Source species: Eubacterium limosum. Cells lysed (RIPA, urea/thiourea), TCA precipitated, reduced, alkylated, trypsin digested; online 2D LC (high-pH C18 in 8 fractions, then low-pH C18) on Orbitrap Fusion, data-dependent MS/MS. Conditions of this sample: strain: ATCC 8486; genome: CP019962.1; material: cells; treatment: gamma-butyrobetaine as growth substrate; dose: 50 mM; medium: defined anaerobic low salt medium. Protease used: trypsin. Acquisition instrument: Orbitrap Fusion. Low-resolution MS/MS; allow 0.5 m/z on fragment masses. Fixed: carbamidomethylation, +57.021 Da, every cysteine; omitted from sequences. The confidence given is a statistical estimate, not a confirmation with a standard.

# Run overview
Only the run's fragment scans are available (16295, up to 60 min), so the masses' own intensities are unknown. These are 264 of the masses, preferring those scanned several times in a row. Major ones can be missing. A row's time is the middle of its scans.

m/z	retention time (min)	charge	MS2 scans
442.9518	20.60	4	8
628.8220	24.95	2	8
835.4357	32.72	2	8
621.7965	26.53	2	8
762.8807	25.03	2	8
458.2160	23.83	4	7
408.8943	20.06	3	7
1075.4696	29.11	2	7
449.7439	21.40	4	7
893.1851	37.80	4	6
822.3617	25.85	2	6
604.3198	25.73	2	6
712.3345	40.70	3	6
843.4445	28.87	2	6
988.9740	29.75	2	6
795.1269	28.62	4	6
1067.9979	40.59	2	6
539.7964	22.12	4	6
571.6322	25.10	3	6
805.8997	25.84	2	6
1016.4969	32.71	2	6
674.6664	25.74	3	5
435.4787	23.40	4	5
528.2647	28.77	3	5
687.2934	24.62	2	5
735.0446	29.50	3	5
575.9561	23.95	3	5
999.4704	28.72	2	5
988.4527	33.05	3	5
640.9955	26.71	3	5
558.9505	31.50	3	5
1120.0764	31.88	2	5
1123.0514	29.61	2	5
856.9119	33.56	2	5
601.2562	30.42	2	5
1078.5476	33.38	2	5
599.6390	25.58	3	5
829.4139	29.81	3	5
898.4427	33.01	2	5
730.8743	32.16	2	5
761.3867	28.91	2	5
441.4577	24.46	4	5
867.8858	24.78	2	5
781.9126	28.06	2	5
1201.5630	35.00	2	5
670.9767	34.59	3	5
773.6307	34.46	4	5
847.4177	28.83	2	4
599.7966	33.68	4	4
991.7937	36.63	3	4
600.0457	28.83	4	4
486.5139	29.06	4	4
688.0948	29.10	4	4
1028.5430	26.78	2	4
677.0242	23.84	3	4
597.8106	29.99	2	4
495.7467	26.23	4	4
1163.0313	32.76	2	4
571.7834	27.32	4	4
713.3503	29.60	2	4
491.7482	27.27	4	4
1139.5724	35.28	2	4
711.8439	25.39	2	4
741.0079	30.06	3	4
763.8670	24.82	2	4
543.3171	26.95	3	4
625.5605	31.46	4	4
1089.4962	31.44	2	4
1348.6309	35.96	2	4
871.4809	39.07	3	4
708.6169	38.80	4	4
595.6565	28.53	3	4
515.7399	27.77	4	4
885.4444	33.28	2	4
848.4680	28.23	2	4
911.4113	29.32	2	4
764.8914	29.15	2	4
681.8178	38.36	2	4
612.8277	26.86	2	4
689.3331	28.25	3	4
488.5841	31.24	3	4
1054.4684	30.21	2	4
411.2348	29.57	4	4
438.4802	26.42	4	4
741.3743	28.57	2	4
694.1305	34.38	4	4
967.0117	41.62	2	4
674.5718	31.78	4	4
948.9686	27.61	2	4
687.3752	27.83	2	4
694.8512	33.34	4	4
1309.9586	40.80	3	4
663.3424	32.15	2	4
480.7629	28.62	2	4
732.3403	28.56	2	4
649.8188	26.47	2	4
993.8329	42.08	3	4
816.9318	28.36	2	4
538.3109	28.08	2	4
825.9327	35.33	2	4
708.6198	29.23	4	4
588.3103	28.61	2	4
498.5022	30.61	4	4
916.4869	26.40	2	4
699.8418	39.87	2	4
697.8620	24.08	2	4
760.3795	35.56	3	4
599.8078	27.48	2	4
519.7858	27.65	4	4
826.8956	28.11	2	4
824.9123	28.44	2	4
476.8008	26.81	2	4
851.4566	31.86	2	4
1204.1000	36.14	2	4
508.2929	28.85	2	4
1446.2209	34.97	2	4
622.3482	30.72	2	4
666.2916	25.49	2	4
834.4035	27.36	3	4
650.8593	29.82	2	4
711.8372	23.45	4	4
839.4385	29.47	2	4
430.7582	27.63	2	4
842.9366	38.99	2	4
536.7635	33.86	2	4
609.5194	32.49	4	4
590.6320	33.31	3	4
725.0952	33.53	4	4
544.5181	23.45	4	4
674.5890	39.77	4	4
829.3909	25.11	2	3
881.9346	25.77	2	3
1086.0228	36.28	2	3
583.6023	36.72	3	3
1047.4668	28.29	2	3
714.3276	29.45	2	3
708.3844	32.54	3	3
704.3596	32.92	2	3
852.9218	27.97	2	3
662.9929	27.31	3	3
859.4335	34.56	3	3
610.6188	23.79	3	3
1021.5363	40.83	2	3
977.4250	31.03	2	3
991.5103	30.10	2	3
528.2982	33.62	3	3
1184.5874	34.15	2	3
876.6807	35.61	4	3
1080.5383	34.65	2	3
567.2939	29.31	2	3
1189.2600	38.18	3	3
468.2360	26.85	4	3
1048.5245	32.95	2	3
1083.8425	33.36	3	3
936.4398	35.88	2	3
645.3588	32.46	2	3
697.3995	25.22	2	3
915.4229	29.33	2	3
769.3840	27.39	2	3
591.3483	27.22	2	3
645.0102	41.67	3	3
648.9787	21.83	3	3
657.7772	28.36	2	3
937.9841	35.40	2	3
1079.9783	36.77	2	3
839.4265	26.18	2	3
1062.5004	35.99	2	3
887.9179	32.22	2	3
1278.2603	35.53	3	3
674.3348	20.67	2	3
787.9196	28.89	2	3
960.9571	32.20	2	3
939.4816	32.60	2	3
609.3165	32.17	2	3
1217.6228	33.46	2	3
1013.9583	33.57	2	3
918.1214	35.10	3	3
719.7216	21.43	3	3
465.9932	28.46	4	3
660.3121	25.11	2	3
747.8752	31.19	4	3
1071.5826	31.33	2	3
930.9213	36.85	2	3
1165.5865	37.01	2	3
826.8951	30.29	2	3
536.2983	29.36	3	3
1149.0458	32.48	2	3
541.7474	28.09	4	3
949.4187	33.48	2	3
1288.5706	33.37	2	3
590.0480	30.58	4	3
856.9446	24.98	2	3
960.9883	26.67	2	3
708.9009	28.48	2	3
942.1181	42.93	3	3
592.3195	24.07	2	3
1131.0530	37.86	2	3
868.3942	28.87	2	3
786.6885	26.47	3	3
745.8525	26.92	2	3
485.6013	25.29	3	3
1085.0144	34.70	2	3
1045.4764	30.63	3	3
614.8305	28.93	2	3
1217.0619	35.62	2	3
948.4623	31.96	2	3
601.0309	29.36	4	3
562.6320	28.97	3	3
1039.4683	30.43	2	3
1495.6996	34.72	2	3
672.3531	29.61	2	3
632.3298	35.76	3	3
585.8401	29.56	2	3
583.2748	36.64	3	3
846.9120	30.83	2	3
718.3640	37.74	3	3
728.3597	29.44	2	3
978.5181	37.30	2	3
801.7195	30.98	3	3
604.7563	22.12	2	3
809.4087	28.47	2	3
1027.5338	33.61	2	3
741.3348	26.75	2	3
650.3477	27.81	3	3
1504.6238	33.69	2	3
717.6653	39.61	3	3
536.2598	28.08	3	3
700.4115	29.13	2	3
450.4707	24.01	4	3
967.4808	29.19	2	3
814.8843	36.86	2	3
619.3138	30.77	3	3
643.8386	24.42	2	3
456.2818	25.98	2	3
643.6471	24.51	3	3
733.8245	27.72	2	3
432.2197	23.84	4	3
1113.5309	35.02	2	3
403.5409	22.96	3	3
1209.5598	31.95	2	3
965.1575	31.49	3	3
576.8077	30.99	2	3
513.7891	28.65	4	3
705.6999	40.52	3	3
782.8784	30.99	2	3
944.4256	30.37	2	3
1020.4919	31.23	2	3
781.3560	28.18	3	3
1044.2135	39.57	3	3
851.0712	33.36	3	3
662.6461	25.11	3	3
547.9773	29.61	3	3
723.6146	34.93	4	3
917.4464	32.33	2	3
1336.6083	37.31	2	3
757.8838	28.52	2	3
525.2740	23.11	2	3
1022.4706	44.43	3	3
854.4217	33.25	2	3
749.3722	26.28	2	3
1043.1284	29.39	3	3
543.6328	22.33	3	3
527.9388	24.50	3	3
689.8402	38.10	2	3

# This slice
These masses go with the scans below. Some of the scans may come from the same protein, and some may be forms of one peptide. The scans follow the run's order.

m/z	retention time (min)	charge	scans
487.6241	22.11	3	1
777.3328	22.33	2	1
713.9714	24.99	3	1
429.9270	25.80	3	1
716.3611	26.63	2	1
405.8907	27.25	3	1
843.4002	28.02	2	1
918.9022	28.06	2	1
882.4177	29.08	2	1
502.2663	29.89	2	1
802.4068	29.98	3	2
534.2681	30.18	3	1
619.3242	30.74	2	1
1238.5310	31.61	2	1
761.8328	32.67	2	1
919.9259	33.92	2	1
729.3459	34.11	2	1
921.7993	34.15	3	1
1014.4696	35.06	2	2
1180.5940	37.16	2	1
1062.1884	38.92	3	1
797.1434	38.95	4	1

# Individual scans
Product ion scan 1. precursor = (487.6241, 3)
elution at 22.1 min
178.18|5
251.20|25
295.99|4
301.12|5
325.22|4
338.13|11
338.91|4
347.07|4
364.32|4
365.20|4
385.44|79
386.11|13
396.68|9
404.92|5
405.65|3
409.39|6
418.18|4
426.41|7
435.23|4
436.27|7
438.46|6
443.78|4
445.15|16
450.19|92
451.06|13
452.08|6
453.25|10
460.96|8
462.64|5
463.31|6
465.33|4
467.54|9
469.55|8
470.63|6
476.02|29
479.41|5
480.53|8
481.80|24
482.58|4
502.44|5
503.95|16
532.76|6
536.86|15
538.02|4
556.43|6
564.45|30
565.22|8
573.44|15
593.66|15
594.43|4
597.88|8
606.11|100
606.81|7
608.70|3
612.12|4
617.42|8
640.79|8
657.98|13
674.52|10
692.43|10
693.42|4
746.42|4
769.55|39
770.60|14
Proposed sequence: LHNAQKPVALIEK
Confidence in the match: almost certain, 99%
Protein: Methyltransferase (B2M23_00050, A0AAC9QQ94)
Peaks accounted for:
178.18|5 ?
251.20|25 b2
295.99|4 ?
301.12|5 ?
325.22|4 ?
338.13|11 ?
338.91|4 ?
347.07|4 ?
364.32|4 ?
365.20|4 b3
385.44|79 y7^2
386.11|13 ?
396.68|9 ?
404.92|5 ?
405.65|3 ?
409.39|6 ?
418.18|4 ?
426.41|7 ?
435.23|4 ?
436.27|7 b4
438.46|6 ?
443.78|4 ?
445.15|16 b8^2
450.19|92 y12^3
451.06|13 ?
452.08|6 ?
453.25|10 ?
460.96|8 ?
462.64|5 ?
463.31|6 ?
465.33|4 ?
467.54|9 ?
469.55|8 ?
470.63|6 ?
476.02|29 ?
479.41|5 ?
480.53|8 ?
481.80|24 p-H2O^3
482.58|4 ?
502.44|5 y4
503.95|16 ?
532.76|6 ?
536.86|15 b10^2
538.02|4 ?
556.43|6 y5-NH3
564.45|30 b5
565.22|8 ?
573.44|15 y5
593.66|15 b11^2
594.43|4 ?
597.88|8 ?
606.11|100 y11^2
606.81|7 ?
608.70|3 ?
612.12|4 ?
617.42|8 ?
640.79|8 ?
657.98|13 b12^2
674.52|10 y12^2
692.43|10 b6
693.42|4 b6 M+1
746.42|4 ?
769.55|39 y7
770.60|14 y7 M+1

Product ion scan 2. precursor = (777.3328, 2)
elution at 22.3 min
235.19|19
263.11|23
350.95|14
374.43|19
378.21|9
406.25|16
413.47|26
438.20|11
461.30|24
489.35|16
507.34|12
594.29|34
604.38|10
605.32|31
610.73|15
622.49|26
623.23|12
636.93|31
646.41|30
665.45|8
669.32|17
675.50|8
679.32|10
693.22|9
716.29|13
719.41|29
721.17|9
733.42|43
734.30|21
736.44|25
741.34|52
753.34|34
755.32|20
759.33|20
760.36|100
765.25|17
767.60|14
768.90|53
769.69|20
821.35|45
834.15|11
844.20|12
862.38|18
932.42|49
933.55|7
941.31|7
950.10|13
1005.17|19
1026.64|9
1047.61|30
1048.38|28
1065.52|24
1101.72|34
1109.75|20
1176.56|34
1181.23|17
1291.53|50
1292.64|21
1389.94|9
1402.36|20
Proposed sequence: VYDEDAQEDDNLK
Confidence in the match: almost certain, 99%
Protein: GTPase Der (der, A0AAC9W401)
Peaks accounted for:
235.19|19 a2
263.11|23 b2
350.95|14 ?
374.43|19 y3
378.21|9 b3
406.25|16 ?
413.47|26 ?
438.20|11 ?
461.30|24 ?
489.35|16 y4
507.34|12 b4
594.29|34 a5
604.38|10 y5
605.32|31 ?
610.73|15 ?
622.49|26 b5
623.23|12 ?
636.93|31 ?
646.41|30 y11^2
665.45|8 ?
669.32|17 ?
675.50|8 b6-H2O
679.32|10 ?
693.22|9 b6
716.29|13 y6-NH3
719.41|29 ?
721.17|9 ?
733.42|43 y6
734.30|21 y6 M+1
736.44|25 ?
741.34|52 ?
753.34|34 ?
755.32|20 ?
759.33|20 ?
760.36|100 ?
765.25|17 ?
767.60|14 ?
768.90|53 ?
769.69|20 ?
821.35|45 b7
834.15|11 ?
844.20|12 ?
862.38|18 ?
932.42|49 y8
933.55|7 y8 M+1
941.31|7 ?
950.10|13 ?
1005.17|19 ?
1026.64|9 ?
1047.61|30 y9
1048.38|28 ?
1065.52|24 b9
1101.72|34 ?
1109.75|20 ?
1176.56|34 y10
1181.23|17 ?
1291.53|50 y11
1292.64|21 y11 M+1
1389.94|9 ?
1402.36|20 ?

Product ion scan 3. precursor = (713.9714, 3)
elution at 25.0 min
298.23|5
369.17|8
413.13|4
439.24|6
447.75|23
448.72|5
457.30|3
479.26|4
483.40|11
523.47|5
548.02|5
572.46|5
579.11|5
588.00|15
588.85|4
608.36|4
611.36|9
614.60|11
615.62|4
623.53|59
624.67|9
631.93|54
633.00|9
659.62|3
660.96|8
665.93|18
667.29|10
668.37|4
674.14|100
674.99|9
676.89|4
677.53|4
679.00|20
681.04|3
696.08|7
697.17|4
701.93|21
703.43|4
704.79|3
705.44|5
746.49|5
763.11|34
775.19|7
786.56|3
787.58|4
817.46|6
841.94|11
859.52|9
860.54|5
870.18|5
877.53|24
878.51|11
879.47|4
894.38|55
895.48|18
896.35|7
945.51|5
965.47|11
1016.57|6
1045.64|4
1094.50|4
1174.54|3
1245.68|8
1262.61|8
Proposed sequence: QVMASMSAAPAEAPSCACGDK isolated at M+1
Confidence in the match: highly likely, 90%
Protein: Diol dehydratase small subunit (pduE, A0AAC9QT38)
Peaks accounted for:
298.23|5 ?
369.17|8 ?
413.13|4 ?
439.24|6 ?
447.75|23 y8^2
448.72|5 ?
457.30|3 ?
479.26|4 y4
483.40|11 y9^2
523.47|5 b11^2
548.02|5 y10^2
572.46|5 ?
579.11|5 ?
588.00|15 b12^2
588.85|4 ?
608.36|4 ?
611.36|9 ?
614.60|11 b13-H2O^2
615.62|4 ?
623.53|59 b13^2
624.67|9 ?
631.93|54 y12^2
633.00|9 ?
659.62|3 ?
660.96|8 ?
665.93|18 ?
667.29|10 y13^2
668.37|4 ?
674.14|100 ?
674.99|9 ?
676.89|4 ?
677.53|4 ?
679.00|20 ?
681.04|3 ?
696.08|7 ?
697.17|4 ?
701.93|21 ?
703.43|4 ?
704.79|3 ?
705.44|5 ?
746.49|5 y15^2
763.11|34 ?
775.19|7 ?
786.56|3 b16-H2O^2
787.58|4 ?
817.46|6 ?
841.94|11 ?
859.52|9 b9-H2O
860.54|5 b9-H2O M+1
870.18|5 ?
877.53|24 b9
878.51|11 b9 M+1
879.47|4 ?
894.38|55 y8
895.48|18 y8 M+1
896.35|7 ?
945.51|5 ?
965.47|11 y9
1016.57|6 ?
1045.64|4 b11
1094.50|4 y10
1174.54|3 b12
1245.68|8 b13
1262.61|8 y12

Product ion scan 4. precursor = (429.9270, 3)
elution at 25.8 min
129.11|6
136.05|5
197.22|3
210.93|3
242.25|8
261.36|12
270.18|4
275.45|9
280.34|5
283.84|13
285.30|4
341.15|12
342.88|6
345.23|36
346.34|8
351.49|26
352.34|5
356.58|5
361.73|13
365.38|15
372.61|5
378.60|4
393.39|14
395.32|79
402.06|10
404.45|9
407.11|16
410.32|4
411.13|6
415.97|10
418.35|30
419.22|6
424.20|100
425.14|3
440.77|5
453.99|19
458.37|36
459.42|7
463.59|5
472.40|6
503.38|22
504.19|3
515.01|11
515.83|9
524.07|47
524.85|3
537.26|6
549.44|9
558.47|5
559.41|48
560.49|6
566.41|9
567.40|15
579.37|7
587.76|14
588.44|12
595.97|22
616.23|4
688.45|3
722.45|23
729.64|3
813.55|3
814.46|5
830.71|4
Proposed sequence: IKPINYTLPTK
Confidence in the match: almost certain, 99%
Protein: Methyltransferase (B2M23_00050, A0AAC9QQ94)
Peaks accounted for:
129.11|6 y1-H2O
136.05|5 immonium Y
197.22|3 ?
210.93|3 ?
242.25|8 b2
261.36|12 ?
270.18|4 ?
275.45|9 ?
280.34|5 y5^2
283.84|13 b5^2
285.30|4 ?
341.15|12 ?
342.88|6 ?
345.23|36 y3
346.34|8 ?
351.49|26 ?
352.34|5 ?
356.58|5 ?
361.73|13 y6^2
365.38|15 b6^2
372.61|5 ?
378.60|4 ?
393.39|14 ?
395.32|79 ?
402.06|10 ?
404.45|9 ?
407.11|16 ?
410.32|4 ?
411.13|6 ?
415.97|10 b7^2
418.35|30 ?
419.22|6 ?
424.20|100 p-H2O^3
425.14|3 ?
440.77|5 ?
453.99|19 ?
458.37|36 y4
459.42|7 y4 M+1
463.59|5 ?
472.40|6 b8^2
503.38|22 ?
504.19|3 ?
515.01|11 y9-H2O^2
515.83|9 ?
524.07|47 y9^2
524.85|3 ?
537.26|6 ?
549.44|9 ?
558.47|5 ?
559.41|48 y5
560.49|6 y5 M+1
566.41|9 b5
567.40|15 ?
579.37|7 ?
587.76|14 y10^2
588.44|12 ?
595.97|22 ?
616.23|4 ?
688.45|3 ?
722.45|23 y6
729.64|3 b6
813.55|3 ?
814.46|5 ?
830.71|4 b7

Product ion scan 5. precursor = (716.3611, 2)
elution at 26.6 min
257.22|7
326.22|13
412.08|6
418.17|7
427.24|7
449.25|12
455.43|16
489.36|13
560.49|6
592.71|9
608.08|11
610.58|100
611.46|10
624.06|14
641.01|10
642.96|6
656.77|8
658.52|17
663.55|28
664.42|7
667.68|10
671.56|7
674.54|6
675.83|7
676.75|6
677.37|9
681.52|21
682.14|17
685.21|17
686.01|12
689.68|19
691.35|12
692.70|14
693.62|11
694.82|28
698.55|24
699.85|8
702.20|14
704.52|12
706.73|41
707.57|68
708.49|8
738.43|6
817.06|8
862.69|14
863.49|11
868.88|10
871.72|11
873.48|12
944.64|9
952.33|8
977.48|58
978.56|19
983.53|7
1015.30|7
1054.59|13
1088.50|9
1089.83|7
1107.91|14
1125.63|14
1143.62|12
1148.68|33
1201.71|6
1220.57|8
Proposed sequence: VLLEN(deam)GQLDAACK
Confidence in the match: highly likely, 90%
Other contenders: VLLENGQ(deam)LDAACK [less likely, 5%]
Localization is not certain.
Protein: Glycosyl transferase family 2 (B2M23_07280, A0AAC9W2X9)
Fragments explained for the first candidate:
257.22|7 ?
326.22|13 b3
412.08|6 ?
418.17|7 ?
427.24|7 a4
449.25|12 y4
455.43|16 b4
489.36|13 y9^2
560.49|6 ?
592.71|9 ?
608.08|11 ?
610.58|100 y11^2
611.46|10 ?
624.06|14 ?
641.01|10 ?
642.96|6 ?
656.77|8 ?
658.52|17 ?
663.55|28 ?
664.42|7 ?
667.68|10 ?
671.56|7 ?
674.54|6 ?
675.83|7 ?
676.75|6 ?
677.37|9 y6
681.52|21 ?
682.14|17 ?
685.21|17 ?
686.01|12 ?
689.68|19 ?
691.35|12 ?
692.70|14 ?
693.62|11 ?
694.82|28 ?
698.55|24 ?
699.85|8 ?
702.20|14 ?
704.52|12 ?
706.73|41 ?
707.57|68 p-H2O^2
708.49|8 ?
738.43|6 b7-NH3
817.06|8 ?
862.69|14 ?
863.49|11 ?
868.88|10 ?
871.72|11 ?
873.48|12 ?
944.64|9 ?
952.33|8 ?
977.48|58 y9
978.56|19 y9 M+1
983.53|7 b9
1015.30|7 ?
1054.59|13 b10
1088.50|9 y10-H2O
1089.83|7 ?
1107.91|14 ?
1125.63|14 b11
1143.62|12 ?
1148.68|33 ?
1201.71|6 y11-H2O
1220.57|8 ?

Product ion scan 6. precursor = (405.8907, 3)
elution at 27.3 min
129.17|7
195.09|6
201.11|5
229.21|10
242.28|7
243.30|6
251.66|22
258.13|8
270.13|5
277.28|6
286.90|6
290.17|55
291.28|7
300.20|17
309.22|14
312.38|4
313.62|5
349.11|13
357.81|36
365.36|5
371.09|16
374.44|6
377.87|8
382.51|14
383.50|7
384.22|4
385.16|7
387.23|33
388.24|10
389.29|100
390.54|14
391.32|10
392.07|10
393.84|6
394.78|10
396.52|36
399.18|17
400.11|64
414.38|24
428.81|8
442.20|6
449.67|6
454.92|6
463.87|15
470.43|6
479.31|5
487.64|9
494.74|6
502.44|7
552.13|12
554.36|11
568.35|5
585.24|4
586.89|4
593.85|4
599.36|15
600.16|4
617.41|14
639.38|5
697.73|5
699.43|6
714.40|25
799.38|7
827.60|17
Proposed sequence: LKDIEDLVDR
Confidence in the match: almost certain, 99%
Protein: DUF4080 domain-containing protein (PTZ04_02065, A0ABT5UJG3)
Peaks accounted for:
129.17|7 ?
195.09|6 ?
201.11|5 ?
229.21|10 ?
242.28|7 b2
243.30|6 ?
251.66|22 y4^2
258.13|8 ?
270.13|5 ?
277.28|6 ?
286.90|6 ?
290.17|55 y2
291.28|7 ?
300.20|17 b5^2 or y5-H2O^2
309.22|14 y5^2
312.38|4 ?
313.62|5 ?
349.11|13 ?
357.81|36 b6^2
365.36|5 ?
371.09|16 ?
374.44|6 ?
377.87|8 ?
382.51|14 ?
383.50|7 ?
384.22|4 ?
385.16|7 ?
387.23|33 ?
388.24|10 ?
389.29|100 y3
390.54|14 ?
391.32|10 ?
392.07|10 ?
393.84|6 ?
394.78|10 ?
396.52|36 ?
399.18|17 ?
400.11|64 p-H2O^3
414.38|24 b7^2
428.81|8 ?
442.20|6 ?
449.67|6 ?
454.92|6 ?
463.87|15 b8^2
470.43|6 b4
479.31|5 ?
487.64|9 y8^2
494.74|6 ?
502.44|7 y4
552.13|12 y9^2
554.36|11 ?
568.35|5 ?
585.24|4 ?
586.89|4 ?
593.85|4 ?
599.36|15 b5
600.16|4 b5 M+1
617.41|14 y5
639.38|5 ?
697.73|5 ?
699.43|6 ?
714.40|25 b6
799.38|7 ?
827.60|17 b7

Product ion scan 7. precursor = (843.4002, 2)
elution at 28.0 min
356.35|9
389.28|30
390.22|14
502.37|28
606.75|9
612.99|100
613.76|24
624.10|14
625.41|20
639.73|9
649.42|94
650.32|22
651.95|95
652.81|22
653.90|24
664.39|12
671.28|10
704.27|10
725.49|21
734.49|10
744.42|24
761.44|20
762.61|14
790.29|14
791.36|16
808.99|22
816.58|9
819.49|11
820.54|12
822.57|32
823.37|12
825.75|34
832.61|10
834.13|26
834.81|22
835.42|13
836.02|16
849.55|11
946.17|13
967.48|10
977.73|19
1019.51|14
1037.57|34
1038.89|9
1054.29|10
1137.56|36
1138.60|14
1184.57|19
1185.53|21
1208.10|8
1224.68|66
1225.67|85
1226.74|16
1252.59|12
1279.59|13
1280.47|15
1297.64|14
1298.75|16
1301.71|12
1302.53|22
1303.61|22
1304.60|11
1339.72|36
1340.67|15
Proposed sequence: FAQSDCQSIFLNQK
Confidence in the match: almost certain, 99%
Protein: AMMECR1 domain-containing protein (B2M23_02300, A0AAC9QRS2)
Peaks accounted for:
356.35|9 ?
389.28|30 y3
390.22|14 ?
502.37|28 y4
606.75|9 ?
612.99|100 ?
613.76|24 ?
624.10|14 ?
625.41|20 ?
639.73|9 ?
649.42|94 y5
650.32|22 y5 M+1
651.95|95 ?
652.81|22 ?
653.90|24 ?
664.39|12 ?
671.28|10 ?
704.27|10 ?
725.49|21 ?
734.49|10 y12^2
744.42|24 y6-H2O
761.44|20 ?
762.61|14 ?
790.29|14 ?
791.36|16 ?
808.99|22 ?
816.58|9 ?
819.49|11 ?
820.54|12 ?
822.57|32 ?
823.37|12 ?
825.75|34 ?
832.61|10 ?
834.13|26 ?
834.81|22 ?
835.42|13 ?
836.02|16 ?
849.55|11 y7
946.17|13 ?
967.48|10 ?
977.73|19 y8
1019.51|14 b9-H2O
1037.57|34 b9
1038.89|9 ?
1054.29|10 ?
1137.56|36 y9
1138.60|14 y9 M+1
1184.57|19 b10
1185.53|21 ?
1208.10|8 ?
1224.68|66 ?
1225.67|85 ?
1226.74|16 ?
1252.59|12 y10
1279.59|13 b11-H2O
1280.47|15 ?
1297.64|14 b11
1298.75|16 ?
1301.71|12 ?
1302.53|22 ?
1303.61|22 ?
1304.60|11 ?
1339.72|36 y11
1340.67|15 y11 M+1

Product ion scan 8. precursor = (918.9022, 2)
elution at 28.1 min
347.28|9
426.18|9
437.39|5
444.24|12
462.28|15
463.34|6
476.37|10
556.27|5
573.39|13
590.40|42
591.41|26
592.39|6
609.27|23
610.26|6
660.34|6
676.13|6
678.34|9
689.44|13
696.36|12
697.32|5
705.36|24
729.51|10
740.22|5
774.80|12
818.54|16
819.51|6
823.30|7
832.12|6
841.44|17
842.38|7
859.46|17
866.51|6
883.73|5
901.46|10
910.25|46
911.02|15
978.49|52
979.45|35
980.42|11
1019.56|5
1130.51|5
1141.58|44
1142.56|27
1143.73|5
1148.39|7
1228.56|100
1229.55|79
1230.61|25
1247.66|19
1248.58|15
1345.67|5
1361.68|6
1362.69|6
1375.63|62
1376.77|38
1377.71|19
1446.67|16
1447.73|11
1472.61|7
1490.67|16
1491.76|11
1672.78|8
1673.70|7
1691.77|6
Proposed sequence: SSDTAFSYCEVNESIK
Confidence in the match: almost certain, 99%
Protein: N-acetyl-gamma-glutamyl-phosphate reductase (argC, A0AAC9W4J3)
Peaks accounted for:
347.28|9 y3
426.18|9 ?
437.39|5 ?
444.24|12 b5-H2O
462.28|15 b5
463.34|6 b5 M+1
476.37|10 y4
556.27|5 ?
573.39|13 y5-NH3
590.40|42 y5
591.41|26 ?
592.39|6 ?
609.27|23 b6
610.26|6 b6 M+1
660.34|6 ?
676.13|6 ?
678.34|9 b7-H2O
689.44|13 y6
696.36|12 b7
697.32|5 b7 M+1
705.36|24 ?
729.51|10 ?
740.22|5 ?
774.80|12 ?
818.54|16 y7
819.51|6 y7 M+1
823.30|7 ?
832.12|6 y14^2
841.44|17 b8-H2O
842.38|7 b8-H2O M+1
859.46|17 b8
866.51|6 y15-H2O^2
883.73|5 ?
901.46|10 ?
910.25|46 p-H2O^2
911.02|15 ?
978.49|52 y8
979.45|35 y8 M+1
980.42|11 ?
1019.56|5 b9
1130.51|5 b10-H2O
1141.58|44 y9
1142.56|27 y9 M+1
1143.73|5 ?
1148.39|7 b10
1228.56|100 y10
1229.55|79 y10 M+1
1230.61|25 ?
1247.66|19 b11
1248.58|15 b11 M+1
1345.67|5 ?
1361.68|6 b12
1362.69|6 b12 M+1
1375.63|62 y11
1376.77|38 y11 M+1
1377.71|19 ?
1446.67|16 y12
1447.73|11 y12 M+1
1472.61|7 b13-H2O
1490.67|16 b13
1491.76|11 b13 M+1
1672.78|8 b15-H2O
1673.70|7 ?
1691.77|6 ?

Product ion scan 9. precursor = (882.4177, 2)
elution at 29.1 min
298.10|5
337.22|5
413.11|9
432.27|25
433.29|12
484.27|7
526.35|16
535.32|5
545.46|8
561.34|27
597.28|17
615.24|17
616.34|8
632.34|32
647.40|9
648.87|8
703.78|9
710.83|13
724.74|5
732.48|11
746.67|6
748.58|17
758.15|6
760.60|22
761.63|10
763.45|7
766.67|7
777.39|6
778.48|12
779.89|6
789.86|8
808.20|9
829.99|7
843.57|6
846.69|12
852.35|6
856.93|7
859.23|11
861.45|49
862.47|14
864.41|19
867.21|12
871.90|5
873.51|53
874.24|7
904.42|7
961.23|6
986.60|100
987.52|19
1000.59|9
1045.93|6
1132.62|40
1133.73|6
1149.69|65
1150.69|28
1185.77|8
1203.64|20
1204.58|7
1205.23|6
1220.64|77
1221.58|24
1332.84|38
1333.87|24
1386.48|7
Proposed sequence: DDLSIAYTPGVAEPCR
Confidence in the match: almost certain, 99%
Protein: NADP-dependent malic enzyme (PTZ04_01990, A0ABT5UJE9)
Peaks accounted for:
298.10|5 ?
337.22|5 ?
413.11|9 b4-H2O
432.27|25 y3
433.29|12 ?
484.27|7 ?
526.35|16 b5-H2O
535.32|5 ?
545.46|8 ?
561.34|27 y4
597.28|17 b6-H2O
615.24|17 b6 or y5-NH3
616.34|8 ?
632.34|32 y5
647.40|9 ?
648.87|8 ?
703.78|9 ?
710.83|13 y13^2
724.74|5 ?
732.48|11 ?
746.67|6 ?
748.58|17 ?
758.15|6 ?
760.60|22 ?
761.63|10 ?
763.45|7 ?
766.67|7 ?
777.39|6 ?
778.48|12 b7
779.89|6 ?
789.86|8 ?
808.20|9 ?
829.99|7 ?
843.57|6 ?
846.69|12 ?
852.35|6 ?
856.93|7 ?
859.23|11 ?
861.45|49 b8-H2O
862.47|14 b8-H2O M+1
864.41|19 ?
867.21|12 ?
871.90|5 ?
873.51|53 p-H2O^2
874.24|7 ?
904.42|7 ?
961.23|6 ?
986.60|100 y9
987.52|19 y9 M+1
1000.59|9 ?
1045.93|6 ?
1132.62|40 b11
1133.73|6 b11 M+1
1149.69|65 y10
1150.69|28 y10 M+1
1185.77|8 ?
1203.64|20 b12
1204.58|7 b12 M+1
1205.23|6 ?
1220.64|77 y11
1221.58|24 y11 M+1
1332.84|38 b13
1333.87|24 ?
1386.48|7 ?

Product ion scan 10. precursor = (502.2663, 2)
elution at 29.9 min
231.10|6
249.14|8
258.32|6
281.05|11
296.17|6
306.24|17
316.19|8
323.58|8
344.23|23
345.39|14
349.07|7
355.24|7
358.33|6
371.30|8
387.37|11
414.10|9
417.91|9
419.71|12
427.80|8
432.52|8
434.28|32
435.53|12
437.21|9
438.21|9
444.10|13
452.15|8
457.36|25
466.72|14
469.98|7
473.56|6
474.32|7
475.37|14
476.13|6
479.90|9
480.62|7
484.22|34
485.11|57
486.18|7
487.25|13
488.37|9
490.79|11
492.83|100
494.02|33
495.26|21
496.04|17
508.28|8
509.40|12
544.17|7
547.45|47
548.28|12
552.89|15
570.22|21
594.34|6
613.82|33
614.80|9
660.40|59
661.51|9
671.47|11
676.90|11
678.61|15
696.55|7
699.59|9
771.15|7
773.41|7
Proposed sequence: DDILLQMR
Confidence in the match: almost certain, 99%
Protein: GTPase Der (der, A0AAC9W401)
Peaks accounted for:
231.10|6 b2
249.14|8 ?
258.32|6 ?
281.05|11 ?
296.17|6 ?
306.24|17 y2
316.19|8 a3
323.58|8 ?
344.23|23 b3
345.39|14 ?
349.07|7 ?
355.24|7 ?
358.33|6 ?
371.30|8 ?
387.37|11 y6^2
414.10|9 ?
417.91|9 ?
419.71|12 ?
427.80|8 ?
432.52|8 ?
434.28|32 y3
435.53|12 ?
437.21|9 ?
438.21|9 ?
444.10|13 ?
452.15|8 ?
457.36|25 b4
466.72|14 ?
469.98|7 ?
473.56|6 ?
474.32|7 ?
475.37|14 ?
476.13|6 ?
479.90|9 ?
480.62|7 ?
484.22|34 ?
485.11|57 ?
486.18|7 ?
487.25|13 ?
488.37|9 ?
490.79|11 ?
492.83|100 p-H2O^2
494.02|33 ?
495.26|21 ?
496.04|17 ?
508.28|8 ?
509.40|12 ?
544.17|7 ?
547.45|47 y4
548.28|12 y4 M+1
552.89|15 ?
570.22|21 b5
594.34|6 ?
613.82|33 ?
614.80|9 ?
660.40|59 y5
661.51|9 y5 M+1
671.47|11 ?
676.90|11 ?
678.61|15 ?
696.55|7 ?
699.59|9 ?
771.15|7 ?
773.41|7 y6

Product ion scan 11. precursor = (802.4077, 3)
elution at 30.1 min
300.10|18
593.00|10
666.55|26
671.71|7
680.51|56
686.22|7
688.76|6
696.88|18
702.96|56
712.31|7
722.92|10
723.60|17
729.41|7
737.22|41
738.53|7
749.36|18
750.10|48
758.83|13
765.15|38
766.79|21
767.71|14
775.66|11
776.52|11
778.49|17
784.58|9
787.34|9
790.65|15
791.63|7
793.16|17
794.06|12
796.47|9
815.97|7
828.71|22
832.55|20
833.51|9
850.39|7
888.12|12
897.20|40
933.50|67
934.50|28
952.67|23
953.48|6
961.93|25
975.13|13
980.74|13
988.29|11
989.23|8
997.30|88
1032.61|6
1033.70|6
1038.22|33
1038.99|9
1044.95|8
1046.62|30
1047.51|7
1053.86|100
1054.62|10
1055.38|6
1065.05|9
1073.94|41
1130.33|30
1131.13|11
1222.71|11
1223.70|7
Proposed sequence: LWLAEHTNQEHITGSLEDAIK
Confidence in the match: almost certain, 99%
Protein: NADP-dependent malic enzyme (PTZ04_01990, A0ABT5UJE9)
Peaks accounted for:
300.10|18 b2
593.00|10 ?
666.55|26 ?
671.71|7 ?
680.51|56 b11^2
686.22|7 ?
688.76|6 ?
696.88|18 ?
702.96|56 y19^3
712.31|7 ?
722.92|10 ?
723.60|17 ?
729.41|7 ?
737.22|41 b12^2
738.53|7 ?
749.36|18 ?
750.10|48 ?
758.83|13 ?
765.15|38 y20^3
766.79|21 ?
767.71|14 ?
775.66|11 y7
776.52|11 ?
778.49|17 ?
784.58|9 ?
787.34|9 b13^2
790.65|15 ?
791.63|7 ?
793.16|17 ?
794.06|12 ?
796.47|9 p-H2O^3
815.97|7 b14^2
828.71|22 y15^2
832.55|20 y8
833.51|9 y8 M+1
850.39|7 b15-H2O^2
888.12|12 y16-H2O^2
897.20|40 y16^2
933.50|67 y9
934.50|28 y9 M+1
952.67|23 y17-H2O^2
953.48|6 ?
961.93|25 y17^2
975.13|13 ?
980.74|13 b17^2
988.29|11 ?
989.23|8 ?
997.30|88 y18^2
1032.61|6 ?
1033.70|6 ?
1038.22|33 b18^2
1038.99|9 ?
1044.95|8 ?
1046.62|30 y10
1047.51|7 y10 M+1
1053.86|100 y19^2
1054.62|10 ?
1055.38|6 ?
1065.05|9 ?
1073.94|41 b19^2
1130.33|30 b20^2
1131.13|11 ?
1222.71|11 b10
1223.70|7 b10 M+1

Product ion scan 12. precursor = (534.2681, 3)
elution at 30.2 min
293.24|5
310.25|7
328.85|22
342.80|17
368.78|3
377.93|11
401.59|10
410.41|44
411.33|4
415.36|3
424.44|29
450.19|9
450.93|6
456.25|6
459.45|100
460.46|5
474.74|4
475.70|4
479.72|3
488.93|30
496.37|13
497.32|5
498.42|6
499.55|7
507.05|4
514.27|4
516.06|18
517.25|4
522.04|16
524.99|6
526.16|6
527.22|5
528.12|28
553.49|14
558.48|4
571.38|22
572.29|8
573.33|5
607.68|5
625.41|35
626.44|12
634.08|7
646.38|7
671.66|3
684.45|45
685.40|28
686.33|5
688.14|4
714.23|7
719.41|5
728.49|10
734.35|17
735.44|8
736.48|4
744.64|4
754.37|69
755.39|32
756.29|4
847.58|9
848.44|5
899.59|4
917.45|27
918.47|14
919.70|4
Proposed sequence: LKDVDIYEEWYK
Confidence in the match: almost certain, 99%
Protein: N-acetyl-gamma-glutamyl-phosphate reductase (argC, A0AAC9W4J3)
Peaks accounted for:
293.24|5 y2-NH3
310.25|7 y2
328.85|22 ?
342.80|17 b6^2
368.78|3 ?
377.93|11 y5^2
401.59|10 ?
410.41|44 ?
411.33|4 ?
415.36|3 ?
424.44|29 b7^2
450.19|9 ?
450.93|6 ?
456.25|6 b4
459.45|100 y6^2
460.46|5 ?
474.74|4 ?
475.70|4 ?
479.72|3 ?
488.93|30 b8^2
496.37|13 y3
497.32|5 y3 M+1
498.42|6 ?
499.55|7 ?
507.05|4 ?
514.27|4 ?
516.06|18 y7^2
517.25|4 ?
522.04|16 ?
524.99|6 ?
526.16|6 ?
527.22|5 ?
528.12|28 ?
553.49|14 b9^2
558.48|4 ?
571.38|22 b5
572.29|8 b5 M+1
573.33|5 ?
607.68|5 ?
625.41|35 y4
626.44|12 y4 M+1
634.08|7 ?
646.38|7 b10^2
671.66|3 ?
684.45|45 b6
685.40|28 ?
686.33|5 ?
688.14|4 ?
714.23|7 ?
719.41|5 ?
728.49|10 ?
734.35|17 ?
735.44|8 ?
736.48|4 ?
744.64|4 ?
754.37|69 y5
755.39|32 y5 M+1
756.29|4 ?
847.58|9 b7
848.44|5 b7 M+1
899.59|4 ?
917.45|27 y6
918.47|14 y6 M+1
919.70|4 ?

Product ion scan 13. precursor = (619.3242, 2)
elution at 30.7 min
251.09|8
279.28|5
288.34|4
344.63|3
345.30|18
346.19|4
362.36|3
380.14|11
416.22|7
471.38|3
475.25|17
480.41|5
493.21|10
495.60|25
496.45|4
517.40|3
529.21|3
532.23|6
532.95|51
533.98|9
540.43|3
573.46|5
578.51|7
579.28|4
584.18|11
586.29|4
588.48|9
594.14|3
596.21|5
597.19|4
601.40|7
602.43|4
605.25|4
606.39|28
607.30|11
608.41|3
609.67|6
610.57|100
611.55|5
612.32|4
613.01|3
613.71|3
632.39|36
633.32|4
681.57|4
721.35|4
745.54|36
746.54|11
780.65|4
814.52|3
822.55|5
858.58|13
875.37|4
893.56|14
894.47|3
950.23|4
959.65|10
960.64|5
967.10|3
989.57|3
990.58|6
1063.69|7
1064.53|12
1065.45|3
Proposed sequence: DYTLIDTAGLR
Confidence in the match: almost certain, 99%
Protein: GTPase Der (der, A0AAC9W401)
Peaks accounted for:
251.09|8 a2
279.28|5 b2
288.34|4 y2
344.63|3 ?
345.30|18 y3
346.19|4 ?
362.36|3 ?
380.14|11 b3
416.22|7 ?
471.38|3 ?
475.25|17 b4-H2O
480.41|5 ?
493.21|10 b4
495.60|25 ?
496.45|4 ?
517.40|3 y5
529.21|3 ?
532.23|6 ?
532.95|51 ?
533.98|9 ?
540.43|3 ?
573.46|5 ?
578.51|7 ?
579.28|4 ?
584.18|11 ?
586.29|4 ?
588.48|9 b5-H2O
594.14|3 ?
596.21|5 ?
597.19|4 ?
601.40|7 ?
602.43|4 ?
605.25|4 ?
606.39|28 b5
607.30|11 b5 M+1
608.41|3 ?
609.67|6 ?
610.57|100 p-H2O^2
611.55|5 ?
612.32|4 ?
613.01|3 ?
613.71|3 ?
632.39|36 y6
633.32|4 y6 M+1
681.57|4 ?
721.35|4 b6
745.54|36 y7
746.54|11 y7 M+1
780.65|4 ?
814.52|3 ?
822.55|5 b7
858.58|13 y8
875.37|4 ?
893.56|14 b8
894.47|3 b8 M+1
950.23|4 ?
959.65|10 y9
960.64|5 y9 M+1
967.10|3 ?
989.57|3 ?
990.58|6 ?
1063.69|7 b10
1064.53|12 ?
1065.45|3 ?

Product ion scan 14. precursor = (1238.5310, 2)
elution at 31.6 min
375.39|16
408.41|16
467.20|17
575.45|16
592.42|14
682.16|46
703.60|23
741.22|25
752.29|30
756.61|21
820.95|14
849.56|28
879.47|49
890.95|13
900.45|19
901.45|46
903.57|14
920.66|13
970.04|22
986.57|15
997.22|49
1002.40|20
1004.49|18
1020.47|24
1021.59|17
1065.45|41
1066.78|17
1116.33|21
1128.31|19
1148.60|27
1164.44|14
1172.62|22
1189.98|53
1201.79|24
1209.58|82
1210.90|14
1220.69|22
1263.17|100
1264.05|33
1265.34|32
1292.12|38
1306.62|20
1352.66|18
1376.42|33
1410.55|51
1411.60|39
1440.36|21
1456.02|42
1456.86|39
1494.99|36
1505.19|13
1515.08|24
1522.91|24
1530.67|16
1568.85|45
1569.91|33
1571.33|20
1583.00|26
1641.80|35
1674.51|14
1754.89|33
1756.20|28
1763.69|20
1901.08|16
Proposed sequence: NYENVTDALCETADM(ox)DELVEK isolated at M+1
Confidence in the match: more likely than not, 80%
Other contenders: anything else [less likely, 20%]
Protein: N-acetyl-gamma-glutamyl-phosphate reductase (argC, A0AAC9W4J3), if the peptide is right
Peaks accounted for:
375.39|16 y3
408.41|16 ?
467.20|17 ?
575.45|16 ?
592.42|14 a5
682.16|46 ?
703.60|23 ?
741.22|25 ?
752.29|30 ?
756.61|21 ?
820.95|14 ?
849.56|28 ?
879.47|49 y7
890.95|13 ?
900.45|19 ?
901.45|46 ?
903.57|14 ?
920.66|13 ?
970.04|22 ?
986.57|15 ?
997.22|49 ?
1002.40|20 b9-H2O
1004.49|18 ?
1020.47|24 b9
1021.59|17 b9 M+1
1065.45|41 y9
1066.78|17 ?
1116.33|21 ?
1128.31|19 ?
1148.60|27 y10-H2O
1164.44|14 ?
1172.62|22 ?
1189.98|53 ?
1201.79|24 ?
1209.58|82 ?
1210.90|14 ?
1220.69|22 ?
1263.17|100 ?
1264.05|33 ?
1265.34|32 ?
1292.12|38 ?
1306.62|20 ?
1352.66|18 ?
1376.42|33 ?
1410.55|51 b12
1411.60|39 b12 M+1
1440.36|21 ?
1456.02|42 y12
1456.86|39 y12 M+1
1494.99|36 ?
1505.19|13 ?
1515.08|24 ?
1522.91|24 ?
1530.67|16 ?
1568.85|45 y13
1569.91|33 y13 M+1
1571.33|20 ?
1583.00|26 ?
1641.80|35 ?
1674.51|14 ?
1754.89|33 y15
1756.20|28 ?
1763.69|20 ?
1901.08|16 ?

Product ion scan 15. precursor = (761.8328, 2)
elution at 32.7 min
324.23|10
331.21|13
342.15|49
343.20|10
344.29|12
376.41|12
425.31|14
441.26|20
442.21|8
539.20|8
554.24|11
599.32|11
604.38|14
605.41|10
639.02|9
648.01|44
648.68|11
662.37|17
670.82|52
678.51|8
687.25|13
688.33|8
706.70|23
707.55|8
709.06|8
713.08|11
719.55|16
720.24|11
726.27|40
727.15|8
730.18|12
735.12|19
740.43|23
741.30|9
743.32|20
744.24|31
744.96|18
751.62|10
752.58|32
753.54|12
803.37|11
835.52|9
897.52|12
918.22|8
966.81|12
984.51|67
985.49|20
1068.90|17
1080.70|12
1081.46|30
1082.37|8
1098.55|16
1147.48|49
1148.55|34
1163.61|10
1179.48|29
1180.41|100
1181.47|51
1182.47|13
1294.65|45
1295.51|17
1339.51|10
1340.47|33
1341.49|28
Proposed sequence: unassigned

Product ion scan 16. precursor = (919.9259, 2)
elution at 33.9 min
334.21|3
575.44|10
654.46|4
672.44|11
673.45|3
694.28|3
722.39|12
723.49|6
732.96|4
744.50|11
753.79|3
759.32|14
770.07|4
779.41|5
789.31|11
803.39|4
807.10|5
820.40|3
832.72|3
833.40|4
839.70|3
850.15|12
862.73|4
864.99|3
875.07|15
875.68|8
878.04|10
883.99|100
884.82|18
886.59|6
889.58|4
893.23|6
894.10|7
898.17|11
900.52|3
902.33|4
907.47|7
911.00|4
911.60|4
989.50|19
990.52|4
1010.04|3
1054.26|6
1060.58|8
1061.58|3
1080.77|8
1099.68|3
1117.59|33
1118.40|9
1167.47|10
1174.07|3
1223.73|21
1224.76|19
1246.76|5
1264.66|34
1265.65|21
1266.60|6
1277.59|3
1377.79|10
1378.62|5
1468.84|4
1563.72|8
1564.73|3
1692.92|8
Proposed sequence: DFAQIFGADDSPEGLEK
Confidence in the match: almost certain, 99%
Protein: Carboxylic ester hydrolase (B2M23_14415, A0AAC9QVR9)
Peaks accounted for:
334.21|3 b3
575.44|10 y5 or b5
654.46|4 y6-H2O
672.44|11 y6
673.45|3 y6 M+1
694.28|3 ?
722.39|12 b6
723.49|6 b6 M+1
732.96|4 ?
744.50|11 y14-H2O^2
753.79|3 ?
759.32|14 y7
770.07|4 ?
779.41|5 b7
789.31|11 y15^2
803.39|4 ?
807.10|5 ?
820.40|3 ?
832.72|3 ?
833.40|4 b8-NH3
839.70|3 ?
850.15|12 ?
862.73|4 y16^2
864.99|3 ?
875.07|15 ?
875.68|8 ?
878.04|10 ?
883.99|100 ?
884.82|18 ?
886.59|6 ?
889.58|4 ?
893.23|6 ?
894.10|7 ?
898.17|11 ?
900.52|3 ?
902.33|4 ?
907.47|7 ?
911.00|4 p-H2O^2
911.60|4 ?
989.50|19 y9
990.52|4 y9 M+1
1010.04|3 ?
1054.26|6 ?
1060.58|8 y10
1061.58|3 y10 M+1
1080.77|8 ?
1099.68|3 y11-H2O
1117.59|33 y11
1118.40|9 y11 M+1
1167.47|10 b11
1174.07|3 ?
1223.73|21 ?
1224.76|19 ?
1246.76|5 ?
1264.66|34 y12
1265.65|21 y12 M+1
1266.60|6 ?
1277.59|3 ?
1377.79|10 y13
1378.62|5 y13 M+1
1468.84|4 ?
1563.72|8 b15
1564.73|3 b15 M+1
1692.92|8 b16

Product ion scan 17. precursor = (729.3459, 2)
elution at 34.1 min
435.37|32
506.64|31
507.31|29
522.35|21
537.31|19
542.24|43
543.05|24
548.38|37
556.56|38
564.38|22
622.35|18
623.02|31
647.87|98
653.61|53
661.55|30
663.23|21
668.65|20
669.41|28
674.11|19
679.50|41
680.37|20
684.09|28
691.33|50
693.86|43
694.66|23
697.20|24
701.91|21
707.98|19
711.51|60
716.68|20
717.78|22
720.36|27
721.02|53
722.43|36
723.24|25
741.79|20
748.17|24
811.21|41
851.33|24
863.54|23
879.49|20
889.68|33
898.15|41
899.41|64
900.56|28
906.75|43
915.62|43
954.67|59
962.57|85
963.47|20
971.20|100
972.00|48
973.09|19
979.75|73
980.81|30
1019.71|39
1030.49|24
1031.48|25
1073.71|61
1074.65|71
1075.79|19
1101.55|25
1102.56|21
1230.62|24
Proposed sequence: LNEAMTEFIMMK
Confidence in the match: highly likely, 90%
Protein: GTPase Der (der, A0AAC9W401)
Peaks accounted for:
435.37|32 ?
506.64|31 ?
507.31|29 ?
522.35|21 y4
537.31|19 ?
542.24|43 ?
543.05|24 ?
548.38|37 ?
556.56|38 ?
564.38|22 ?
622.35|18 ?
623.02|31 ?
647.87|98 ?
653.61|53 ?
661.55|30 ?
663.23|21 ?
668.65|20 ?
669.41|28 y5
674.11|19 ?
679.50|41 ?
680.37|20 ?
684.09|28 ?
691.33|50 ?
693.86|43 ?
694.66|23 ?
697.20|24 ?
701.91|21 ?
707.98|19 ?
711.51|60 ?
716.68|20 ?
717.78|22 ?
720.36|27 p-H2O^2
721.02|53 ?
722.43|36 ?
723.24|25 ?
741.79|20 ?
748.17|24 ?
811.21|41 ?
851.33|24 ?
863.54|23 ?
879.49|20 ?
889.68|33 ?
898.15|41 ?
899.41|64 y7
900.56|28 y7 M+1
906.75|43 ?
915.62|43 ?
954.67|59 ?
962.57|85 ?
963.47|20 ?
971.20|100 ?
972.00|48 ?
973.09|19 ?
979.75|73 ?
980.81|30 ?
1019.71|39 ?
1030.49|24 y8
1031.48|25 b9-H2O
1073.71|61 ?
1074.65|71 ?
1075.79|19 ?
1101.55|25 y9
1102.56|21 y9 M+1
1230.62|24 y10

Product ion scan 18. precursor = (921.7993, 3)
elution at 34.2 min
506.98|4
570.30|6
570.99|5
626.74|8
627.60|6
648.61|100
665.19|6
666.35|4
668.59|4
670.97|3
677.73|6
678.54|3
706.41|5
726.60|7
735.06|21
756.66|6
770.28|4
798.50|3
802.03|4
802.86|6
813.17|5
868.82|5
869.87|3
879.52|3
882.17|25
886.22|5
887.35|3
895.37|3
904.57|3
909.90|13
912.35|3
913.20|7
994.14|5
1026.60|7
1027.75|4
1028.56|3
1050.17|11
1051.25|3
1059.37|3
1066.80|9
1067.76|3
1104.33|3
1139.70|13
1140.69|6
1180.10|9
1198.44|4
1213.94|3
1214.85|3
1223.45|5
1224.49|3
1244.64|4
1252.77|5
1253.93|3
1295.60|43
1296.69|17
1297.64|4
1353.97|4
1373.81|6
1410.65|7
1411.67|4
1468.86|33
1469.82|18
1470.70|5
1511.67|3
Proposed sequence: KIENEAIDLIITDPPYCIGTTSN(deam)GK
Confidence in the match: more likely than not, 80%
Other contenders: anything else [less likely, 20%]
Protein: Methyltransferase (B2M23_00050, A0AAC9QQ94), if the peptide is right
Peaks accounted for:
506.98|4 ?
570.30|6 b10^2
570.99|5 ?
626.74|8 b11^2
627.60|6 ?
648.61|100 y12^2
665.19|6 ?
666.35|4 ?
668.59|4 ?
670.97|3 ?
677.73|6 ?
678.54|3 ?
706.41|5 ?
726.60|7 ?
735.06|21 b13^2
756.66|6 ?
770.28|4 ?
798.50|3 b7
802.03|4 ?
802.86|6 ?
813.17|5 ?
868.82|5 ?
869.87|3 ?
879.52|3 ?
882.17|25 ?
886.22|5 ?
887.35|3 ?
895.37|3 ?
904.57|3 ?
909.90|13 ?
912.35|3 ?
913.20|7 ?
994.14|5 ?
1026.60|7 b9
1027.75|4 b9 M+1
1028.56|3 ?
1050.17|11 b18^2
1051.25|3 ?
1059.37|3 ?
1066.80|9 y20-H2O^2
1067.76|3 ?
1104.33|3 ?
1139.70|13 b10
1140.69|6 b10 M+1
1180.10|9 b21^2
1198.44|4 ?
1213.94|3 ?
1214.85|3 ?
1223.45|5 ?
1224.49|3 ?
1244.64|4 ?
1252.77|5 b11
1253.93|3 b11 M+1
1295.60|43 y12
1296.69|17 y12 M+1
1297.64|4 ?
1353.97|4 ?
1373.81|6 ?
1410.65|7 y13
1411.67|4 y13 M+1
1468.86|33 b13
1469.82|18 b13 M+1
1470.70|5 ?
1511.67|3 y14

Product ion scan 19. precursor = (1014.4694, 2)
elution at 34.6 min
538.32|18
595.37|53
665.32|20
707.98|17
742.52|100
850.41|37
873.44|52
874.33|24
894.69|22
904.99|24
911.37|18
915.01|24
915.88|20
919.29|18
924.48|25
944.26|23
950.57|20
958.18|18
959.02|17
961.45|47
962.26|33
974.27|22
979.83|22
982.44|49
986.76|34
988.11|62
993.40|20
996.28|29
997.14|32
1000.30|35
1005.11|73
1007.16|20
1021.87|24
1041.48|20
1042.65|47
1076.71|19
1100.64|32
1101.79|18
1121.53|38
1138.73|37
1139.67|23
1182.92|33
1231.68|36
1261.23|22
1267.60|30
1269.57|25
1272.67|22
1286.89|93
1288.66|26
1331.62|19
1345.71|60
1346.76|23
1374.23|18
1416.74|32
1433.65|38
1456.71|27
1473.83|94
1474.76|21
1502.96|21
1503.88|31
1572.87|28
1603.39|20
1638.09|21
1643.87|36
Proposed sequence: GAAGQAVQNMNLMFGFDEK
Confidence in the match: almost certain, 99%
Protein: N-acetyl-gamma-glutamyl-phosphate reductase (argC, A0AAC9W4J3)
Peaks accounted for:
538.32|18 y4 or b7-NH3
595.37|53 y5
665.32|20 b8-H2O
707.98|17 ?
742.52|100 y6
850.41|37 ?
873.44|52 y7
874.33|24 y7 M+1
894.69|22 ?
904.99|24 ?
911.37|18 ?
915.01|24 y16^2
915.88|20 ?
919.29|18 ?
924.48|25 ?
944.26|23 ?
950.57|20 y17^2
958.18|18 ?
959.02|17 ?
961.45|47 ?
962.26|33 ?
974.27|22 ?
979.83|22 ?
982.44|49 ?
986.76|34 y8
988.11|62 ?
993.40|20 ?
996.28|29 ?
997.14|32 ?
1000.30|35 ?
1005.11|73 ?
1007.16|20 ?
1021.87|24 ?
1041.48|20 ?
1042.65|47 b11
1076.71|19 ?
1100.64|32 y9
1101.79|18 y9 M+1
1121.53|38 ?
1138.73|37 ?
1139.67|23 ?
1182.92|33 ?
1231.68|36 y10
1261.23|22 ?
1267.60|30 ?
1269.57|25 b13-NH3
1272.67|22 ?
1286.89|93 b13
1288.66|26 ?
1331.62|19 ?
1345.71|60 y11
1346.76|23 y11 M+1
1374.23|18 ?
1416.74|32 ?
1433.65|38 b14
1456.71|27 y12-NH3
1473.83|94 y12
1474.76|21 y12 M+1
1502.96|21 ?
1503.88|31 ?
1572.87|28 y13
1603.39|20 ?
1638.09|21 b16
1643.87|36 y14

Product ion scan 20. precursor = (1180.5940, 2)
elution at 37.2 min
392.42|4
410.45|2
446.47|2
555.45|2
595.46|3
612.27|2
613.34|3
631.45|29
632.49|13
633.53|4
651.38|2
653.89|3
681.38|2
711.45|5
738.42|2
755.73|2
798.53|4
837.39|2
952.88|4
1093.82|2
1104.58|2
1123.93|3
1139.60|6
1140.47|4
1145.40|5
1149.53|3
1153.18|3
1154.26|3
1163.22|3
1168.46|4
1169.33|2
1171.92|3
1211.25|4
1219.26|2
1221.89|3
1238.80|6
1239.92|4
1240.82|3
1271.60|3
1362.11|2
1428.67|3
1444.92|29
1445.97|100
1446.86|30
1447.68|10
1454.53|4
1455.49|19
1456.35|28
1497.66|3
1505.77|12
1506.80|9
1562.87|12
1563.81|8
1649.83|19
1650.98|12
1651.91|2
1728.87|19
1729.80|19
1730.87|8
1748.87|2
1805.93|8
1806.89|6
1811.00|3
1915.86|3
Proposed sequence: GADVLVGVSGPGIVTEEMVASMNK
Confidence in the match: highly likely, 90%
Protein: NADP-dependent malic enzyme (PTZ04_01990, A0ABT5UJE9)
Peaks accounted for:
392.42|4 y3
410.45|2 ?
446.47|2 ?
555.45|2 b6
595.46|3 ?
612.27|2 ?
613.34|3 ?
631.45|29 y6-H2O
632.49|13 y6-H2O M+1
633.53|4 ?
651.38|2 ?
653.89|3 ?
681.38|2 ?
711.45|5 b8
738.42|2 ?
755.73|2 ?
798.53|4 b9
837.39|2 b10-H2O
952.88|4 ?
1093.82|2 ?
1104.58|2 b13-H2O
1123.93|3 ?
1139.60|6 y10
1140.47|4 y10 M+1
1145.40|5 ?
1149.53|3 ?
1153.18|3 ?
1154.26|3 ?
1163.22|3 ?
1168.46|4 ?
1169.33|2 ?
1171.92|3 ?
1211.25|4 ?
1219.26|2 ?
1221.89|3 b14
1238.80|6 y11
1239.92|4 y11 M+1
1240.82|3 ?
1271.60|3 ?
1362.11|2 ?
1428.67|3 ?
1444.92|29 ?
1445.97|100 ?
1446.86|30 ?
1447.68|10 ?
1454.53|4 ?
1455.49|19 ?
1456.35|28 ?
1497.66|3 ?
1505.77|12 y14
1506.80|9 y14 M+1
1562.87|12 y15 or b17-H2O
1563.81|8 ?
1649.83|19 y16
1650.98|12 y16 M+1
1651.91|2 ?
1728.87|19 ?
1729.80|19 ?
1730.87|8 ?
1748.87|2 y17
1805.93|8 y18
1806.89|6 y18 M+1
1811.00|3 b19
1915.86|3 ?

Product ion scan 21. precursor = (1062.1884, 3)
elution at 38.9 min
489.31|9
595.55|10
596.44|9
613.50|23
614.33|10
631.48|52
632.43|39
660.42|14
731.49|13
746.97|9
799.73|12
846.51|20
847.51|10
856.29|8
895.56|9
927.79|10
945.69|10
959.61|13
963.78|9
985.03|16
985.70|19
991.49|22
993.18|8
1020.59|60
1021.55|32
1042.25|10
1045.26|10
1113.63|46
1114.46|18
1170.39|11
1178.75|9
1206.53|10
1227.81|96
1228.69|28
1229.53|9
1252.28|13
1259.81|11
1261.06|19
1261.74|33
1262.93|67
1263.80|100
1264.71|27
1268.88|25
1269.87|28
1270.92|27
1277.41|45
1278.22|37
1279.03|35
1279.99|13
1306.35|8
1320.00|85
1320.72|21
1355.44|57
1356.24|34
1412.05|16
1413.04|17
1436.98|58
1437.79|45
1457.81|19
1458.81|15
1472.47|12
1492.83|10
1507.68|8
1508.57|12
Proposed sequence: VAAAYAIADLVSAEELNEDYVMPSPFDKR
Confidence in the match: almost certain, 99%
Protein: NADP-dependent malic enzyme (PTZ04_01990, A0ABT5UJE9)
Peaks accounted for:
489.31|9 y8^2
595.55|10 ?
596.44|9 ?
613.50|23 ?
614.33|10 ?
631.48|52 ?
632.43|39 ?
660.42|14 b7
731.49|13 b8
746.97|9 ?
799.73|12 ?
846.51|20 y7 or b9
847.51|10 ?
856.29|8 y14^2
895.56|9 ?
927.79|10 ?
945.69|10 ?
959.61|13 b10
963.78|9 ?
985.03|16 y16^2
985.70|19 ?
991.49|22 ?
993.18|8 ?
1020.59|60 y17^2
1021.55|32 ?
1042.25|10 ?
1045.26|10 ?
1113.63|46 y19^2
1114.46|18 ?
1170.39|11 y20^2 or b22^2
1178.75|9 ?
1206.53|10 ?
1227.81|96 y21^2
1228.69|28 ?
1229.53|9 ?
1252.28|13 ?
1259.81|11 ?
1261.06|19 ?
1261.74|33 ?
1262.93|67 y22^2
1263.80|100 ?
1264.71|27 ?
1268.88|25 ?
1269.87|28 ?
1270.92|27 ?
1277.41|45 ?
1278.22|37 ?
1279.03|35 ?
1279.99|13 ?
1306.35|8 ?
1320.00|85 y23^2
1320.72|21 ?
1355.44|57 y24^2
1356.24|34 ?
1412.05|16 ?
1413.04|17 ?
1436.98|58 y25^2
1437.79|45 ?
1457.81|19 ?
1458.81|15 ?
1472.47|12 y26^2
1492.83|10 ?
1507.68|8 y27^2
1508.57|12 ?

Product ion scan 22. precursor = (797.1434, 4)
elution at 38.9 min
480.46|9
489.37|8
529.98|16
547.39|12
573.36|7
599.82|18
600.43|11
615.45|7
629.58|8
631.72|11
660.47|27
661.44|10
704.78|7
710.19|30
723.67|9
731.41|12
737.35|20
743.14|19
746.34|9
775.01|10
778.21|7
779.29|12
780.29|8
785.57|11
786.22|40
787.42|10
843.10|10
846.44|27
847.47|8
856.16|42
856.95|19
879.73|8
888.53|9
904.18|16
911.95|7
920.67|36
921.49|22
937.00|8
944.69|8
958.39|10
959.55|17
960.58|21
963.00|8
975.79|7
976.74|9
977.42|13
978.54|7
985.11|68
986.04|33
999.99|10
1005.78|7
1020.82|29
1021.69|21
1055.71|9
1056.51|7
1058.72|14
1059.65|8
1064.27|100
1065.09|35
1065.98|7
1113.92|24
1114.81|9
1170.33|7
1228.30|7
Proposed sequence: VAAAYAIADLVSAEELNEDYVMPSPFDKR isolated at M+1
Confidence in the match: highly likely, 95%
Protein: NADP-dependent malic enzyme (PTZ04_01990, A0ABT5UJE9)
Peaks accounted for:
480.46|9 ?
489.37|8 y8^2
529.98|16 ?
547.39|12 b6
573.36|7 ?
599.82|18 ?
600.43|11 ?
615.45|7 ?
629.58|8 ?
631.72|11 ?
660.47|27 b7
661.44|10 b7 M+1
704.78|7 ?
710.19|30 ?
723.67|9 ?
731.41|12 b8
737.35|20 ?
743.14|19 ?
746.34|9 ?
775.01|10 ?
778.21|7 ?
779.29|12 ?
780.29|8 ?
785.57|11 b16-H2O^2
786.22|40 ?
787.42|10 ?
843.10|10 ?
846.44|27 y7 or b9
847.47|8 ?
856.16|42 y14^2
856.95|19 ?
879.73|8 ?
888.53|9 ?
904.18|16 ?
911.95|7 ?
920.67|36 y15^2
921.49|22 ?
937.00|8 ?
944.69|8 ?
958.39|10 y25^3
959.55|17 b10
960.58|21 y8-NH3
963.00|8 ?
975.79|7 ?
976.74|9 ?
977.42|13 y8
978.54|7 y8 M+1
985.11|68 y16^2
986.04|33 ?
999.99|10 ?
1005.78|7 y27^3
1020.82|29 y17^2
1021.69|21 ?
1055.71|9 ?
1056.51|7 ?
1058.72|14 b11 or y9-H2O
1059.65|8 ?
1064.27|100 y18^2
1065.09|35 ?
1065.98|7 ?
1113.92|24 y19^2
1114.81|9 ?
1170.33|7 ?
1228.30|7 ?

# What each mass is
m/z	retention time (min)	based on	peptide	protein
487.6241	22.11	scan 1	LHNAQKPVALIEK	Methyltransferase (A0AAC9QQ94)
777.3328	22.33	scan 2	VYDEDAQEDDNLK	der
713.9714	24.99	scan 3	QVMASMSAAPAEAPSCACGDK isolated at M+1	pduE
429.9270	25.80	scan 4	IKPINYTLPTK	Methyltransferase (A0AAC9QQ94)
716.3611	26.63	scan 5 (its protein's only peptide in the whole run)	VLLEN(deam)GQLDAACK (site uncertain)	Glycosyl transferase family 2 (A0AAC9W2X9) (rests on one peptide)
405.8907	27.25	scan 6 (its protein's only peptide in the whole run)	LKDIEDLVDR	DUF4080 domain-containing protein (A0ABT5UJG3) (rests on one peptide)
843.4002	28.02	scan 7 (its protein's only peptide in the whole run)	FAQSDCQSIFLNQK	AMMECR1 domain-containing protein (A0AAC9QRS2) (rests on one peptide)
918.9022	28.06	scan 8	SSDTAFSYCEVNESIK	argC
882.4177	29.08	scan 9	DDLSIAYTPGVAEPCR	NADP-dependent malic enzyme (A0ABT5UJE9)
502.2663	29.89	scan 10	DDILLQMR	der
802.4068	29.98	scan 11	LWLAEHTNQEHITGSLEDAIK	NADP-dependent malic enzyme (A0ABT5UJE9)
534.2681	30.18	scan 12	LKDVDIYEEWYK	argC
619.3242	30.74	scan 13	DYTLIDTAGLR	der
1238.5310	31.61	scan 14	NYENVTDALCETADM(ox)DELVEK isolated at M+1 (uncertain)	argC, if the peptide is right
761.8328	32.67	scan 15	unknown	-
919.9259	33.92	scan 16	DFAQIFGADDSPEGLEK	Carboxylic ester hydrolase (A0AAC9QVR9)
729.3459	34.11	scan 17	LNEAMTEFIMMK	der
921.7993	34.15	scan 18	KIENEAIDLIITDPPYCIGTTSN(deam)GK (uncertain)	Methyltransferase (A0AAC9QQ94), if the peptide is right
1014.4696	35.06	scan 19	GAAGQAVQNMNLMFGFDEK	argC
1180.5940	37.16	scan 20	GADVLVGVSGPGIVTEEMVASMNK	NADP-dependent malic enzyme (A0ABT5UJE9)
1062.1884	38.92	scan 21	VAAAYAIADLVSAEELNEDYVMPSPFDKR	NADP-dependent malic enzyme (A0ABT5UJE9)
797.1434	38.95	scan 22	VAAAYAIADLVSAEELNEDYVMPSPFDKR isolated at M+1	NADP-dependent malic enzyme (A0ABT5UJE9)

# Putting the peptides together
- Scans 1 and 4: 2 peptides of Methyltransferase (B2M23_00050, A0AAC9QQ94). These scans cover residues 141-164 of its 217 residues. Scan 18 may belong here too.
- Scans 2, 10, 13 and 17: 4 peptides of GTPase Der (der, A0AAC9W401). These scans cover residues 67-74, 167-179, 226-236 and 361-372 of its 439 residues.
- Scans 8, 12 and 19: 3 peptides of N-acetyl-gamma-glutamyl-phosphate reductase (argC, A0AAC9W4J3). These scans cover residues 104-115, 187-202 and 317-335 of its 346 residues. Scan 14 may belong here too.
- Scans 9, 11, 20, 21 and 22: 4 peptides of NADP-dependent malic enzyme (PTZ04_01990, A0ABT5UJE9). These scans cover residues 30-45, 232-276 and 341-369 of its 387 residues.